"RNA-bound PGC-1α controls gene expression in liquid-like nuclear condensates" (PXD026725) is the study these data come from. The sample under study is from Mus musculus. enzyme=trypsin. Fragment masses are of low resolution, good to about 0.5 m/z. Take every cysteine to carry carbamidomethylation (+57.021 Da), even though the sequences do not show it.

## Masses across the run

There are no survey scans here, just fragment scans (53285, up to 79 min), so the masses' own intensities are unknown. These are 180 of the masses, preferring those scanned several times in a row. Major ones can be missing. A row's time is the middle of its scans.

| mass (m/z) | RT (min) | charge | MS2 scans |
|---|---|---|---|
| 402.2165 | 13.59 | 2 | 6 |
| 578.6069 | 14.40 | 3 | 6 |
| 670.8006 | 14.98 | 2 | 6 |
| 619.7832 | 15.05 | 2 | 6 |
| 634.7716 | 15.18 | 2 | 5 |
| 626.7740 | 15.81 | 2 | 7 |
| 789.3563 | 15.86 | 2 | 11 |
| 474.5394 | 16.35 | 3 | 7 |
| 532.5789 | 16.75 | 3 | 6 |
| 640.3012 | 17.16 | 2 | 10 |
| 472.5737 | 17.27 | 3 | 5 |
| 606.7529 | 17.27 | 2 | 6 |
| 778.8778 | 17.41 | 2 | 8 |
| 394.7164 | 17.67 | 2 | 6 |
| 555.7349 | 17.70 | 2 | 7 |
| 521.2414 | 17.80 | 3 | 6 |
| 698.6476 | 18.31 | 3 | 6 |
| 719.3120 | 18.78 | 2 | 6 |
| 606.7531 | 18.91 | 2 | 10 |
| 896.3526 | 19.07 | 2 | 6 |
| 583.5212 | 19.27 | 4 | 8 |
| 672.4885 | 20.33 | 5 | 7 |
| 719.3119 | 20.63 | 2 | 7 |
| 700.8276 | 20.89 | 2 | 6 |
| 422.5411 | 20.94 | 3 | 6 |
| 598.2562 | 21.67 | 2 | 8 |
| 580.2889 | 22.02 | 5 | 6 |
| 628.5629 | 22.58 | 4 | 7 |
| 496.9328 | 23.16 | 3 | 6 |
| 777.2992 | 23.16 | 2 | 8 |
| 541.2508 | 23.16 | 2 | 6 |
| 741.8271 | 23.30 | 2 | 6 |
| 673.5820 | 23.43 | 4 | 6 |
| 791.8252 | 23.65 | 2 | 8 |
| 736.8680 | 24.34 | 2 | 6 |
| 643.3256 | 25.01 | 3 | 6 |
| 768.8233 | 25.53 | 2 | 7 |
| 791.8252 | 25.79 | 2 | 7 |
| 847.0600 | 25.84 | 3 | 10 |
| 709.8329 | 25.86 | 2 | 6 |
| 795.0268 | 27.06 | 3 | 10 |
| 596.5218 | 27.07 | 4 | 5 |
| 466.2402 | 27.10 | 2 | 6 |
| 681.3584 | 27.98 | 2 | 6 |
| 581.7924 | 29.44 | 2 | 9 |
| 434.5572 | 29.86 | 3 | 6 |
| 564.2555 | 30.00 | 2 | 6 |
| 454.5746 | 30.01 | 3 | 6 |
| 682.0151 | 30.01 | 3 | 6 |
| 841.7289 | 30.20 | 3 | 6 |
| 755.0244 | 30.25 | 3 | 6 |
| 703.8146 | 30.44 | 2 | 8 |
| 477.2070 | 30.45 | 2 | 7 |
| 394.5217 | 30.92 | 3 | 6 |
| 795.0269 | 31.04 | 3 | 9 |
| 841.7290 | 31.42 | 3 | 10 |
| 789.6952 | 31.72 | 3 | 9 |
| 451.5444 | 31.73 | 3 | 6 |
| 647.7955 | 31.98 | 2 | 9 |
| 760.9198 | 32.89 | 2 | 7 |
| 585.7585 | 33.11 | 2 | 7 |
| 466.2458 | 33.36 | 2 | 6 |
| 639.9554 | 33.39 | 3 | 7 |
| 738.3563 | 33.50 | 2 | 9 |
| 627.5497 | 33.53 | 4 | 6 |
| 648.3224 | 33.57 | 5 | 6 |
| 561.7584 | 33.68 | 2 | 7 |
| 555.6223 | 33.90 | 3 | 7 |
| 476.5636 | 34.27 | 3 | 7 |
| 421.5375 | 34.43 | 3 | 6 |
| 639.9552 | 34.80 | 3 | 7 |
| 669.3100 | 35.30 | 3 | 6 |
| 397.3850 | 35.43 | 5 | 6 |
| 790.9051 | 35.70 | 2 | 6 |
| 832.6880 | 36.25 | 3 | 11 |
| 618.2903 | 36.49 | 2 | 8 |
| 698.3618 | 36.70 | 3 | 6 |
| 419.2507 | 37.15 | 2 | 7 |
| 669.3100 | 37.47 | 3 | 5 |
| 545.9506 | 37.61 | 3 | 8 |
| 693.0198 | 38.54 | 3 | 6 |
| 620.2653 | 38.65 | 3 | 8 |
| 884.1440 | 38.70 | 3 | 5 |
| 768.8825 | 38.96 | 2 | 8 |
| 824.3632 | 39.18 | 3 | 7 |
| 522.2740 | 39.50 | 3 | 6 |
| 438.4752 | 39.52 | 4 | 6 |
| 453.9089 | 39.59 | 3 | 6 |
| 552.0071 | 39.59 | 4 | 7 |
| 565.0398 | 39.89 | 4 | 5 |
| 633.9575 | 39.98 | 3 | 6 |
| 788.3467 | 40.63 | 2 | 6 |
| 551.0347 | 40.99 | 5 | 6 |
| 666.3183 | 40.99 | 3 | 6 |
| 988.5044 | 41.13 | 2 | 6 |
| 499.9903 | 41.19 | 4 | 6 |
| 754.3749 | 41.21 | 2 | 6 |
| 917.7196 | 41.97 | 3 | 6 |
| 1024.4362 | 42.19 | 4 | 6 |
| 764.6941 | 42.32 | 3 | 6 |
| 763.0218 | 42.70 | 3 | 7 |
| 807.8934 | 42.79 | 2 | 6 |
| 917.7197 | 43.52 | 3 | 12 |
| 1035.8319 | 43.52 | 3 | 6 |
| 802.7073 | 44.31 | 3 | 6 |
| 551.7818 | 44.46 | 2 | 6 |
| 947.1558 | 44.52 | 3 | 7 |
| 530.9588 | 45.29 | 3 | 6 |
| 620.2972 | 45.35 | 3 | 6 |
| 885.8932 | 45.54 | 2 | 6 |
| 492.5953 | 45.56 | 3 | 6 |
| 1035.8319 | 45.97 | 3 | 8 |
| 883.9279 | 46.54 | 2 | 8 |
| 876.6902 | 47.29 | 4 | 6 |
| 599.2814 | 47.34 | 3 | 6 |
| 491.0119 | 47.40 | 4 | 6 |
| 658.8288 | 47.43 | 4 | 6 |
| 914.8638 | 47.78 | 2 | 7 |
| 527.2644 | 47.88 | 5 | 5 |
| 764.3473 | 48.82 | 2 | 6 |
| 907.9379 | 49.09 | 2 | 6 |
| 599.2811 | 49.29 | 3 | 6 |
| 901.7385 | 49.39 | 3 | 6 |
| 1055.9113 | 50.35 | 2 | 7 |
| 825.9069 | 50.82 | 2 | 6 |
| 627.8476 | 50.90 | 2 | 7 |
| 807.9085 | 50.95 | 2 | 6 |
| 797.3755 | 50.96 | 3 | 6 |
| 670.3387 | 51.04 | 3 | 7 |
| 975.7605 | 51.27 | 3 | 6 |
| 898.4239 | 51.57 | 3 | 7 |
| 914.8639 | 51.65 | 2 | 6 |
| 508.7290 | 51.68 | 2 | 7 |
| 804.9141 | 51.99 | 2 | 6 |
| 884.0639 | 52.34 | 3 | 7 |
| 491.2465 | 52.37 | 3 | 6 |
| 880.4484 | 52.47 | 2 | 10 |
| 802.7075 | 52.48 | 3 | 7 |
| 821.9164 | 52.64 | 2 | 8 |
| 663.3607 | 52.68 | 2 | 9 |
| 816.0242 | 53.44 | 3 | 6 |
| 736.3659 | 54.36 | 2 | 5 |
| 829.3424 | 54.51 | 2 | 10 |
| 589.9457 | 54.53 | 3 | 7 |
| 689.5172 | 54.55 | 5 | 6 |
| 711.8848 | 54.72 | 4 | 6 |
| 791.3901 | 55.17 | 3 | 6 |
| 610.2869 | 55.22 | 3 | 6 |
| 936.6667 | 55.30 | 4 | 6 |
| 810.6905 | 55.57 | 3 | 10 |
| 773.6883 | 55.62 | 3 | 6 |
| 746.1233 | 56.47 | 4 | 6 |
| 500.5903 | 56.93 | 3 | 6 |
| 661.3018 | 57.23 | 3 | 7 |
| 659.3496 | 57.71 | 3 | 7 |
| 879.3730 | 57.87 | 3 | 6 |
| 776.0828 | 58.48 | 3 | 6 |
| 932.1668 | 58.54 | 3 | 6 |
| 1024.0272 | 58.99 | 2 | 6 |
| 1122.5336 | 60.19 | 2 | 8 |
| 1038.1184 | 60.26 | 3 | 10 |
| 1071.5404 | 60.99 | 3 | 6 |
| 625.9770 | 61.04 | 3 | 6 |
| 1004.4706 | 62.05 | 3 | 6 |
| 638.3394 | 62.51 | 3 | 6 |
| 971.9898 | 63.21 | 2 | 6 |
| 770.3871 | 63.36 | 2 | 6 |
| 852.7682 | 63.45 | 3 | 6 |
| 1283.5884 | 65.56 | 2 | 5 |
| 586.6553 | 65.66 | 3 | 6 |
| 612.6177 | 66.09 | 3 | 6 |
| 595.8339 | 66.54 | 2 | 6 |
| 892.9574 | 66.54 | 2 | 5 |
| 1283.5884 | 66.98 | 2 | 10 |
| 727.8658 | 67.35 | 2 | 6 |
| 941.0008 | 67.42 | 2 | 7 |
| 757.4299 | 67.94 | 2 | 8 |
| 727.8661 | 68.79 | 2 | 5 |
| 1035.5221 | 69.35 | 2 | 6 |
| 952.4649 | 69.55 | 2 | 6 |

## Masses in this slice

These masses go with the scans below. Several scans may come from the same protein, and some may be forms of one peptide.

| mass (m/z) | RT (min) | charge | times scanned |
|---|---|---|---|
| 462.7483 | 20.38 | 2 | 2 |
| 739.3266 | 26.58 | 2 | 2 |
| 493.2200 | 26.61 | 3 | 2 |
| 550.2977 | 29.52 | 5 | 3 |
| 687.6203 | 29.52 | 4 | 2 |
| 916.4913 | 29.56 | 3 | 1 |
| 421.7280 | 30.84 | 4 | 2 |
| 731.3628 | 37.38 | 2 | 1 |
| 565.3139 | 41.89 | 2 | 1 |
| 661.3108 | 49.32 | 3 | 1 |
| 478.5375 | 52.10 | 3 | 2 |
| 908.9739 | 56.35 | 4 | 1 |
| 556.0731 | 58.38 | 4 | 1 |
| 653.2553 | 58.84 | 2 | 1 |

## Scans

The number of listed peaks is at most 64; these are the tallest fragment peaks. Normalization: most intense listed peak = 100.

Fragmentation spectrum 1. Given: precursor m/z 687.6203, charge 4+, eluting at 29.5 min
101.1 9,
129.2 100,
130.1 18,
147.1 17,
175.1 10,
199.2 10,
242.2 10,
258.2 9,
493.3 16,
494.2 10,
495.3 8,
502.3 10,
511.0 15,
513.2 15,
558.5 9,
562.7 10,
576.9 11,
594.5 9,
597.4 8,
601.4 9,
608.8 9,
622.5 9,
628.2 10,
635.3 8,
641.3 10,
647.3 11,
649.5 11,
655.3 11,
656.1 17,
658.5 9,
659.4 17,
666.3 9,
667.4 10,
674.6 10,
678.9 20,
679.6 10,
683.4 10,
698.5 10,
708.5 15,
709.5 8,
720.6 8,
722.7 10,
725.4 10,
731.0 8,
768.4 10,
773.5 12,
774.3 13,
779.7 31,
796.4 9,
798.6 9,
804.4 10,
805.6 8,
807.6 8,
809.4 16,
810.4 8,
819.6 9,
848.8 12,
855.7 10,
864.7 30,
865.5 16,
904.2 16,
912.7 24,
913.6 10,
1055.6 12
Leading candidate: LGIKPESAQPHRPTTNPNTSKFAQK
Est. probability: 99%
Source protein: Cysteine and glycine-rich protein 2 (Csrp2, P97314)
Peak annotations:
y1-H2O	129.2
y21^3	779.7
b16^2	864.7
y16^2	912.7
y1	147.1
y7	809.4
y4	493.3
b7	725.4
prec-H2O^4	683.4
y2-NH3	258.2
b8	796.4
b15^2	807.6
y7 M+1	810.4

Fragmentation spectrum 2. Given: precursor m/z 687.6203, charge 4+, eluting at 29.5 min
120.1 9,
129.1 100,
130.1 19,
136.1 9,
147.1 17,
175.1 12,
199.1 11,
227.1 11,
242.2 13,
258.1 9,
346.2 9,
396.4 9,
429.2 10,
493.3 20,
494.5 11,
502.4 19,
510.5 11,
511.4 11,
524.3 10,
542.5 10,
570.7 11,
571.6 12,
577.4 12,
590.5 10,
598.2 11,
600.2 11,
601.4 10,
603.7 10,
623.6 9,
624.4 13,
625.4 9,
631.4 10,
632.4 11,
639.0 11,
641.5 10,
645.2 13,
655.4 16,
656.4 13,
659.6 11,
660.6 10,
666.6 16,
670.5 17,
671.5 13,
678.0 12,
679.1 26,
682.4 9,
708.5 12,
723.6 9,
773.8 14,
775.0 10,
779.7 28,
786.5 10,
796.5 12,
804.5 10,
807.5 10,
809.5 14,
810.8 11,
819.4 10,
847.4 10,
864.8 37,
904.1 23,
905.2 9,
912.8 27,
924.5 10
The same precursor as scan 1 and at about the same time. The peaks in common include that scan's b8, b15^2, b16^2, y1, y4, y7 and y16^2.
Leading candidate: LGIKPESAQPHRPTTNPNTSKFAQK
Est. probability: 99%
Source protein: Cysteine and glycine-rich protein 2 (Csrp2, P97314)
Peak annotations:
y1-H2O	129.1
b16^2	864.8
y16^2	912.8
y4	493.3
y1	147.1
y7	809.5
y6	708.5
b8	796.5
b15^2	807.5
b9	924.5
y3	346.2
y2-NH3	258.1
F immonium	120.1

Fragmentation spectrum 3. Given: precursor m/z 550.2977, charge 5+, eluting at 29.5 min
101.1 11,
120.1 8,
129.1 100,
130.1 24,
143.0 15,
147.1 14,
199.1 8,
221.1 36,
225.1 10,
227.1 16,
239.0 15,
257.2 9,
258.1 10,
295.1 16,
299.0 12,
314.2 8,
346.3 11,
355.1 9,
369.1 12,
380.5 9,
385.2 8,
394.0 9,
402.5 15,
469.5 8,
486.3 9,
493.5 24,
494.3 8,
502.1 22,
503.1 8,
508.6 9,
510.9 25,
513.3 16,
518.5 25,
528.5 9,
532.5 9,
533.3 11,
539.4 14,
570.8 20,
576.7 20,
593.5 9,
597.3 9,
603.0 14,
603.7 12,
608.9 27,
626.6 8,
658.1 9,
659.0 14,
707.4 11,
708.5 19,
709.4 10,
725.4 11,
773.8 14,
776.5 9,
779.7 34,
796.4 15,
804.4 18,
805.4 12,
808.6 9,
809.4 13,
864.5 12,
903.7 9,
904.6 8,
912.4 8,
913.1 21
The same neutral mass as scan 1, in a different charge state and at about the same time. Shared peaks include scan 1's b7, b8, y1, y4, y7, y16^2 and y21^3.
Leading candidate: LGIKPESAQPHRPTTNPNTSKFAQK
Est. probability: 98%
Source protein: Cysteine and glycine-rich protein 2 (Csrp2, P97314)
Peak annotations:
y1-H2O	129.1
y21^3	779.7
y4	493.5
y6	708.5
b8	796.4
y1	147.1
y7	809.4
b7-H2O	707.4
b7	725.4
y3	346.3
y2-NH3	258.1
y6 M+1	709.4
b12^2	658.1
y2-H2O	257.2
y4 M+1	494.3
F immonium	120.1
y16^2	912.4

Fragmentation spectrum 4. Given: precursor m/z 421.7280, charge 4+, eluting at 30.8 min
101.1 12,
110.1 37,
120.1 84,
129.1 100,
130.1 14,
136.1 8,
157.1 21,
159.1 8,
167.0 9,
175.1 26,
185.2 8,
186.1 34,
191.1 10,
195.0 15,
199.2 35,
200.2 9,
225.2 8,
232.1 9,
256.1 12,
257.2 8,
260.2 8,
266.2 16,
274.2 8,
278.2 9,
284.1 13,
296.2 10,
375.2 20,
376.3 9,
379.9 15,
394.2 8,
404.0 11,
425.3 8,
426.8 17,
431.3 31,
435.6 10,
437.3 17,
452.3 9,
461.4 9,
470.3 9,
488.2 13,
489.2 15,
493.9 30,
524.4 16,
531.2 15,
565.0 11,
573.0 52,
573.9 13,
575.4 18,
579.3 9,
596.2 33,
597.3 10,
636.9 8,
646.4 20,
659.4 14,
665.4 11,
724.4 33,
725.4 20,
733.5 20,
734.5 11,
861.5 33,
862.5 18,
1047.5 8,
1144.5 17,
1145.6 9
Leading candidate: IIGAGKPWHKNCFR
Est. probability: 99%
Source protein: Cysteine and glycine-rich protein 2 (Csrp2, P97314)
Peak annotations:
F immonium	120.1
y8^2	573.0
H immonium	110.1
a2	199.2
y4	596.2
y5	724.4
y6	861.5
y6^2	431.3
y1	175.1
y1-H2O	157.1
y5 M+1	725.4
y6 M+1	862.5
y8	1144.5
y7^2 or y13^3	524.4
b3-H2O	266.2
b3	284.1
a3	256.1
y10^2	665.4
y4 M+1	597.3
y8 M+1	1145.6
y9^2	636.9
y7	1047.5
W immonium	159.1
b5-H2O	394.2

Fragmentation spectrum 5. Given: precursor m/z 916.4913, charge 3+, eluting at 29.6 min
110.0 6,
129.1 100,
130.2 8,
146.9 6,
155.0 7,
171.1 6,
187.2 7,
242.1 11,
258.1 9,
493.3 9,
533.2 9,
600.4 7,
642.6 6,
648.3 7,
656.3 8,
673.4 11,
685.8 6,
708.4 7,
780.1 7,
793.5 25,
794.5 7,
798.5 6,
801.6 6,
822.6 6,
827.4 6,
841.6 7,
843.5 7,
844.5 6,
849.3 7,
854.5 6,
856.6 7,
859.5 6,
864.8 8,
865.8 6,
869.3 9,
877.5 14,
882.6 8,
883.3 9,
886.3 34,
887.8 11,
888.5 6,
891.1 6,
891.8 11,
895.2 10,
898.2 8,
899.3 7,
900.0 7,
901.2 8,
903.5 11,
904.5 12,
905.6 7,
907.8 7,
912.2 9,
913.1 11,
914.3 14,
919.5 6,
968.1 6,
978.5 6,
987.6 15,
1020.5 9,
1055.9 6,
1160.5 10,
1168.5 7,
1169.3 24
Leading candidate: LGIKPESAQPHRPTTNPNTSKFAQK
Est. probability: 90%
Source protein: Cysteine and glycine-rich protein 2 (Csrp2, P97314)
Peak annotations:
y1-H2O	129.1
y16-H2O^2	903.5
y2-NH3	258.1
y4	493.3
y9	1020.5
b2	171.1
H immonium	110.0

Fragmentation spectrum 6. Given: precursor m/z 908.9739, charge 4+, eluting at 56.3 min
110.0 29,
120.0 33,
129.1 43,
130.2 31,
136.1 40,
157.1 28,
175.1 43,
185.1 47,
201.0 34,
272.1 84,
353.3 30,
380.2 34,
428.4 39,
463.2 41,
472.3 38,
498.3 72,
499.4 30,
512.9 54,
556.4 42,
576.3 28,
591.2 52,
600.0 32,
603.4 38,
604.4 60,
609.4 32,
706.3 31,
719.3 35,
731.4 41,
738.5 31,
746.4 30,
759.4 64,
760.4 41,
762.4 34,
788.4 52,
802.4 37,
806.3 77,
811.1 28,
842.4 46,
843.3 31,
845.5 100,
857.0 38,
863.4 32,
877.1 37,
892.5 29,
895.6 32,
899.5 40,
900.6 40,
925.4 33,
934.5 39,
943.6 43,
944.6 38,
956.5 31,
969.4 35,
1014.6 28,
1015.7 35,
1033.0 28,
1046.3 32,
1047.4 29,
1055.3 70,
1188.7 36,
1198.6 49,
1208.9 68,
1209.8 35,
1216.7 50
Leading candidate: HRPEAPAPSVSSPPLPTAEVQLQSAEISKEPEPR via the M+1 peak
Est. probability: 90%
Source protein: Sodium channel modifier 1 (Scnm1, Q8K136)
Peak annotations:
y2	272.1
y4	498.3
y19^2	1055.3
y22^2	1208.9
b7	759.4
b5	591.2
b12	1216.7
b12-H2O	1198.6
y7	842.4
y1	175.1
b9	943.6
b7 M+1	760.4
b9^2	472.3
b15^2	762.4
b7^2	380.2
y17^2	956.5
y7 M+1	843.3
y4 M+1	499.4
H immonium	110.0
b16^2	811.1
y1-H2O	157.1
y29^3 or a10	1014.6

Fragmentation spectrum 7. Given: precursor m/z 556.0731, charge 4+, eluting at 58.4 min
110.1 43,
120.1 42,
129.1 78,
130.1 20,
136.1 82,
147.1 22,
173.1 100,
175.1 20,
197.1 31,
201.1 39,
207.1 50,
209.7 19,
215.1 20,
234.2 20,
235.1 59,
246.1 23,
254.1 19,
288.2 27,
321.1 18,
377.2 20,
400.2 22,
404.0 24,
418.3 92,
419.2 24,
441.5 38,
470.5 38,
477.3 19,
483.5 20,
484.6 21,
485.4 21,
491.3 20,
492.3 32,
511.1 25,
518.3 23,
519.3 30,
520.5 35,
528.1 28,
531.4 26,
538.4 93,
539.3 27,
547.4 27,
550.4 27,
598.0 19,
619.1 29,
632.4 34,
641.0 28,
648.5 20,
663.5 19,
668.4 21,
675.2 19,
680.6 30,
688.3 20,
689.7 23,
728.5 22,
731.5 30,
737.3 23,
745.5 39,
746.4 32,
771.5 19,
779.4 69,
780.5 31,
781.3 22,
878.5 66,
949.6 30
Leading candidate: TVPRPTPPVHTPPLSLIPSSK
Est. probability: 99%
Source protein: ATPase MORC2A (Morc2a, Q69ZX6)
Peak annotations:
a2	173.1
y4	418.3
y1-H2O	129.1
H immonium	110.1
b2	201.1
y7	731.5
b12^2	641.0
y5	531.4
y4 M+1	419.2
y14^2 or b14-H2O^2	737.3
b13^2	689.7
y4-H2O	400.2
y1	147.1
y2	234.2
y4^2	209.7
y3	321.1

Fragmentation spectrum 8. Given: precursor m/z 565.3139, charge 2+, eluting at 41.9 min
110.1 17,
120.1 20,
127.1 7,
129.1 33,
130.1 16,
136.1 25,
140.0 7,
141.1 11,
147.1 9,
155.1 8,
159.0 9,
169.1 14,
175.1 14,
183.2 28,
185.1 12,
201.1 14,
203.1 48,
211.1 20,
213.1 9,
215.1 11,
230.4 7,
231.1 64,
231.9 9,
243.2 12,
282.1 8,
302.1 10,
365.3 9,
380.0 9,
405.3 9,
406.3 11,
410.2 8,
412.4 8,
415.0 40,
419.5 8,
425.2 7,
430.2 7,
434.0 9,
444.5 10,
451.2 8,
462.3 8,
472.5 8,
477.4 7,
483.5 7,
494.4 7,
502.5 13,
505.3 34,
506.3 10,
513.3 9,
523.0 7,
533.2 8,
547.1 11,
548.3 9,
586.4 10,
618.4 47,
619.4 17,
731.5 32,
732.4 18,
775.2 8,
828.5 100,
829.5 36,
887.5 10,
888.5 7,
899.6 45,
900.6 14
Leading candidate: TEAPLLTQTR
Est. probability: 99%
Source protein: Sodium channel modifier 1 (Scnm1, Q8K136)
Peak annotations:
y7	828.5
b2	231.1
a2	203.1
y5	618.4
y8	899.6
y7^2	415.0
y7 M+1	829.5
y4	505.3
y6	731.5
y6 M+1	732.4
y5 M+1	619.4
y1	175.1
y8 M+1	900.6
y4 M+1	506.3
b3	302.1
b2-H2O	213.1

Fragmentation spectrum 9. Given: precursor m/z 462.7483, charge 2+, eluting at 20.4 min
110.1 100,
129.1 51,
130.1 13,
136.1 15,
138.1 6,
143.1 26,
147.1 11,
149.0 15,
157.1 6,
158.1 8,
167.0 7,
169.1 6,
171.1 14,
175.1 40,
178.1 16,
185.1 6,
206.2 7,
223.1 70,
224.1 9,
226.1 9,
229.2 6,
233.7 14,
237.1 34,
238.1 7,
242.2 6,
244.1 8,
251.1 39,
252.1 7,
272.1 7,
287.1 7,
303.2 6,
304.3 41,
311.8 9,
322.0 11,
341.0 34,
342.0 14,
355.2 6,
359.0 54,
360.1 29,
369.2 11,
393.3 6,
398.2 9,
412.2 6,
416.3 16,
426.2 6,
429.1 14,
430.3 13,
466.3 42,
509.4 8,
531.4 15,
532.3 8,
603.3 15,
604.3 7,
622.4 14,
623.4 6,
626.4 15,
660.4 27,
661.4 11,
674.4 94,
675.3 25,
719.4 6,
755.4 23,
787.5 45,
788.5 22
Leading candidate: HLAAVEER
Est. probability: 95%
Source protein: SWI/SNF complex subunit SMARCC1 (Smarcc1, P97496) (or a close relative)
Peak annotations:
y6	674.4
a2	223.1
y7	787.5
y2 or b3-H2O	304.3
y1	175.1
b2	251.1
y6 M+1	675.3
y7 M+1	788.5
y5	603.3
y1-NH3	158.1
y2-NH3	287.1
y5 M+1	604.3
b4	393.3
y1-H2O	157.1

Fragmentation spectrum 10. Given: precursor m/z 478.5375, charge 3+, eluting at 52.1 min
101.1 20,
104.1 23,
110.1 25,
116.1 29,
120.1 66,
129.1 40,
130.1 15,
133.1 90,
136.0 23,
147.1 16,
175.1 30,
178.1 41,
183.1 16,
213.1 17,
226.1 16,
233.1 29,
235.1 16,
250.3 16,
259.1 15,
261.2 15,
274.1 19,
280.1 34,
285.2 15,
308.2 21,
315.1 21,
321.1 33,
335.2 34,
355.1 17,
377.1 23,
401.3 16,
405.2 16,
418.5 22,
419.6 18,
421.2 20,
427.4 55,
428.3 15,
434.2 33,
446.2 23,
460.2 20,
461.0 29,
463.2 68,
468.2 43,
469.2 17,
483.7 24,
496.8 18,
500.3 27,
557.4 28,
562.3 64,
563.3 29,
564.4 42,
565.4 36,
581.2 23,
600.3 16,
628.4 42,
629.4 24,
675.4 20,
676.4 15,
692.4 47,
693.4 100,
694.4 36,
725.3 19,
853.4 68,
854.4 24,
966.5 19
Leading candidate: CCFLCMVCRK
Est. probability: 99%
Source protein: Cysteine and glycine-rich protein 2 (Csrp2, P97314)
Peak annotations:
y5	693.4
a1	133.1
y6	853.4
y3	463.2
F immonium	120.1
y4	562.3
y6^2	427.4
b3	468.2
y1-H2O	129.1
y5 M+1	694.4
b2	321.1
y8^2 or b8-H2O^2	557.4
y6 M+1	854.4
y7^2	483.7
b4	581.2
M immonium	104.1
y3-NH3	446.2
y7	966.5
b3 M+1	469.2
y1	147.1
y2-H2O or y6^3	285.2

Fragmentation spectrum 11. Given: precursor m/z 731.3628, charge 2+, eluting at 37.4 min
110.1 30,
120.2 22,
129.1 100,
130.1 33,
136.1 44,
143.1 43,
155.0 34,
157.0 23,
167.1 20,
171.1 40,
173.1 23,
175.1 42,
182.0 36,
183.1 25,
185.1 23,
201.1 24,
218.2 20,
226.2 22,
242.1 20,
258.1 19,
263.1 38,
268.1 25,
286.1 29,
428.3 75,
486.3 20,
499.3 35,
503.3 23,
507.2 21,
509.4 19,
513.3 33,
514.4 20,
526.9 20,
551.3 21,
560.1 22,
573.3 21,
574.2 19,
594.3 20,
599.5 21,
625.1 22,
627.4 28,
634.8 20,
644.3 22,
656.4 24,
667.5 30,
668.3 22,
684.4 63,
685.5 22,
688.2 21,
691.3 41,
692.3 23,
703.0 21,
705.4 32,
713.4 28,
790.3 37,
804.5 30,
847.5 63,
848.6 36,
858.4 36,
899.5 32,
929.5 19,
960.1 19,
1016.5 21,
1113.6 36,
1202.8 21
Leading candidate: no reliable match

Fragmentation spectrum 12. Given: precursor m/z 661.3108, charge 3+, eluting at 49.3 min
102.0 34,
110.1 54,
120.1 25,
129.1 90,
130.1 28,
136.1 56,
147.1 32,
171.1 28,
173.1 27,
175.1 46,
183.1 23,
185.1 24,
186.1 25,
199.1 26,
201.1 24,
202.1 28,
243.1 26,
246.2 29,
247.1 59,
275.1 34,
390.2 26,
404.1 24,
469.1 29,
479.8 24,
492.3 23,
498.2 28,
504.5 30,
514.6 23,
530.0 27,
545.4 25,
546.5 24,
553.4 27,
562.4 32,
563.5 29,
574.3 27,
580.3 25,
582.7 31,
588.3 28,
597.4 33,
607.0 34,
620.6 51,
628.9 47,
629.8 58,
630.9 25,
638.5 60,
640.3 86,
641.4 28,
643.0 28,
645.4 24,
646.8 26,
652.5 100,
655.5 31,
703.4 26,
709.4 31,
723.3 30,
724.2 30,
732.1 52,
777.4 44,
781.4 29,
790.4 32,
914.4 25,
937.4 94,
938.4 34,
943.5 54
Leading candidate: QYEVGLQNLCHSYQSR
Est. probability: 99%
Source protein: ATPase MORC2A (Morc2a, Q69ZX6)
Peak annotations:
y7	937.4
y5	640.3
Y immonium	136.1
H immonium	110.1
y12^2	732.1
y1	175.1
y6	777.4
y7 M+1	938.4
prec-H2O^3	655.5
y9^2	582.7
y13^2	781.4
y5 M+1	641.4
y4	553.4
y3	390.2
y10^2	646.8
y11^2	703.4
b8-H2O	914.4
b3-NH3	404.1
a4	492.3

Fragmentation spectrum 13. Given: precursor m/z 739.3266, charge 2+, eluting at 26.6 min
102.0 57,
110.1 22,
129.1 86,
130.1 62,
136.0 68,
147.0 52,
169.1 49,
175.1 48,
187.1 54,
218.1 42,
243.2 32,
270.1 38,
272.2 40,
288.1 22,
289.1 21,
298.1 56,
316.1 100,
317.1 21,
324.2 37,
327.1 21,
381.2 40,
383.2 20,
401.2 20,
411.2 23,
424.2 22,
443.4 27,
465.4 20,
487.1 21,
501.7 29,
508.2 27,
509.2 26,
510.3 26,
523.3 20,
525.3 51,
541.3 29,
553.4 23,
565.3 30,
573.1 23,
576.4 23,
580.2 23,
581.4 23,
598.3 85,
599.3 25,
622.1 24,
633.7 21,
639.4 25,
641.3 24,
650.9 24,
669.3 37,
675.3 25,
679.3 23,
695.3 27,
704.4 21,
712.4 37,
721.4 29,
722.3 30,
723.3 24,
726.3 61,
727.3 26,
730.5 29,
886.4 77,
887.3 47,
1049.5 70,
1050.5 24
Leading candidate: EGEIYCKGCYAK
Est. probability: 99%
Source protein: Cysteine and glycine-rich protein 2 (Csrp2, P97314)
Peak annotations:
b3	316.1
y1-H2O	129.1
y5	598.3
y7	886.4
y8	1049.5
Y immonium	136.0
y6	726.3
a1	102.0
b3-H2O	298.1
b2	187.1
y1	147.0
y8^2	525.3
b2-H2O	169.1
y7 M+1	887.3
y2	218.1
y3	381.2
prec-H2O^2	730.5
y4	541.3
y6 M+1	727.3
y5 M+1	599.3
y8 M+1	1050.5
y5-H2O	580.2
b4-H2O	411.2
a3	288.1
y4-H2O	523.3
a4	401.2

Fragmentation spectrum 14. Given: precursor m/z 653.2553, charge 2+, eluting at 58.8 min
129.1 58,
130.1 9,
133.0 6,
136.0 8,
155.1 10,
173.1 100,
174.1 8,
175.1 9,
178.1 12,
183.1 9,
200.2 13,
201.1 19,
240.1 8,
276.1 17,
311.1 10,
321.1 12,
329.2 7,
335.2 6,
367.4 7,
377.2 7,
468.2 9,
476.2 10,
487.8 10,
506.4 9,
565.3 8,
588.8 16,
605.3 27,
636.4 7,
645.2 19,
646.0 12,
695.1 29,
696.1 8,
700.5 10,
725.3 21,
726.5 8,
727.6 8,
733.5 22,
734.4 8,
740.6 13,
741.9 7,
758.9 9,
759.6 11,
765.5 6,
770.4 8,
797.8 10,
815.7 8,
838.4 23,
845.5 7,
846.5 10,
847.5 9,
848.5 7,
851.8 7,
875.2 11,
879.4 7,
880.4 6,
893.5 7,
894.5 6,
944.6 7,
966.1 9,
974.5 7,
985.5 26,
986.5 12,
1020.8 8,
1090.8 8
Relative to scan 10, the neutral mass is about 128.09 Da lighter. The peaks in common include scan 10's b2 and b3. Shifted by that mass: scan 10's y3 to 335.2 (y2 here), y5 to 565.3 (y4 here), y6 to 725.3 (y5 here), y7 to 838.4 (y6 here).
Leading candidate: CCFLCMVCR
Est. probability: 90%
Source protein: Cysteine and glycine-rich protein 2 (Csrp2, P97314)
Peak annotations:
y7	985.5
y6	838.4
y5	725.3
y7 M+1	986.5
b2	321.1
y1	175.1
b3	468.2
y4	565.3
y5 M+1	726.5
y2	335.2
a1	133.0

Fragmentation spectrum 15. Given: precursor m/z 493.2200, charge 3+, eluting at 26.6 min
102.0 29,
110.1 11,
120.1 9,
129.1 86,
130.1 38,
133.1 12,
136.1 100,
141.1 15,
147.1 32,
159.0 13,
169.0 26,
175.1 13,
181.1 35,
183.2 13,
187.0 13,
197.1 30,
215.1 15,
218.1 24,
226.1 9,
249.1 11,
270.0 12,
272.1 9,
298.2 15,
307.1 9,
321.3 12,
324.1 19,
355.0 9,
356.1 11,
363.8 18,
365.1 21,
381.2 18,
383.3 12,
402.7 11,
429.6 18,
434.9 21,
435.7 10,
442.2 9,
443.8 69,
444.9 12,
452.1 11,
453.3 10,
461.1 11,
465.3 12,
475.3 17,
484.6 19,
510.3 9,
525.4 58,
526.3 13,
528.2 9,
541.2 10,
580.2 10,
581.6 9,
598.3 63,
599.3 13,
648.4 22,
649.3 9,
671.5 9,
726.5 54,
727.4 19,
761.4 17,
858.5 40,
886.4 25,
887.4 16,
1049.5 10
Same neutral mass as scan 13, in a different charge state and at about the same time. Recurring here: scan 13's y2, y3, y4, y5, y6, y7, y8 and y8^2.
Leading candidate: EGEIYCKGCYAK
Est. probability: 99%
Source protein: Cysteine and glycine-rich protein 2 (Csrp2, P97314)
Peak annotations:
Y immonium	136.1
y1-H2O	129.1
y7^2	443.8
y5	598.3
y8^2	525.4
y6	726.5
y1	147.1
a1	102.0
y7	886.4
y2	218.1
y6 M+1	727.4
y3	381.2
y6^2	363.8
y7 M+1	887.4
b2	187.0
y5 M+1	599.3
a2 or b3^2	159.0
y5-H2O	580.2
y8	1049.5
y4	541.2

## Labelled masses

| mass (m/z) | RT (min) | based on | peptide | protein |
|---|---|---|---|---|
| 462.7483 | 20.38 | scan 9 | HLAAVEER | Smarcc1 (or a close relative) |
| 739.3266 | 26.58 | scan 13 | EGEIYCKGCYAK | Csrp2 |
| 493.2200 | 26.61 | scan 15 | EGEIYCKGCYAK | Csrp2 |
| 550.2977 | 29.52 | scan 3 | LGIKPESAQPHRPTTNPNTSKFAQK | Csrp2 |
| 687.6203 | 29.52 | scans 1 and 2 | LGIKPESAQPHRPTTNPNTSKFAQK | Csrp2 |
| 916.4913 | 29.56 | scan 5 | LGIKPESAQPHRPTTNPNTSKFAQK | Csrp2 |
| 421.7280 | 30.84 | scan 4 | IIGAGKPWHKNCFR | Csrp2 |
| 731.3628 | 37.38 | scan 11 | unlabelled | - |
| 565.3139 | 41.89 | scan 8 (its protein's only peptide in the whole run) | TEAPLLTQTR | Scnm1 (rests on one peptide) |
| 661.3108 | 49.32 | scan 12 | QYEVGLQNLCHSYQSR | Morc2a |
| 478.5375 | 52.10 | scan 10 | CCFLCMVCRK | Csrp2 |
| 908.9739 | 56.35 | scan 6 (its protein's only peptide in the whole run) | HRPEAPAPSVSSPPLPTAEVQLQSAEISKEPEPR via the M+1 peak | Scnm1 (rests on one peptide) |
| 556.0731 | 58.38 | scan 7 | TVPRPTPPVHTPPLSLIPSSK | Morc2a |
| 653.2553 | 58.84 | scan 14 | CCFLCMVCR | Csrp2 |

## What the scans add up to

- Scans 1, 2, 3, 4, 5, 10, 13, 14 and 15: 5 peptides of Cysteine and glycine-rich protein 2 (Csrp2, P97314). These scans cover residues 33-42, 88-112, 132-145 and 162-173 of its 193 residues.
- Scans 6 and 8: 2 peptides of Sodium channel modifier 1 (Scnm1, Q8K136). These scans cover residues 101-110 and 131-164 of its 229 residues.
- Scans 7 and 12: 2 peptides of ATPase MORC2A (Morc2a, Q69ZX6). These scans cover residues 682-702 and 951-966 of its 1030 residues.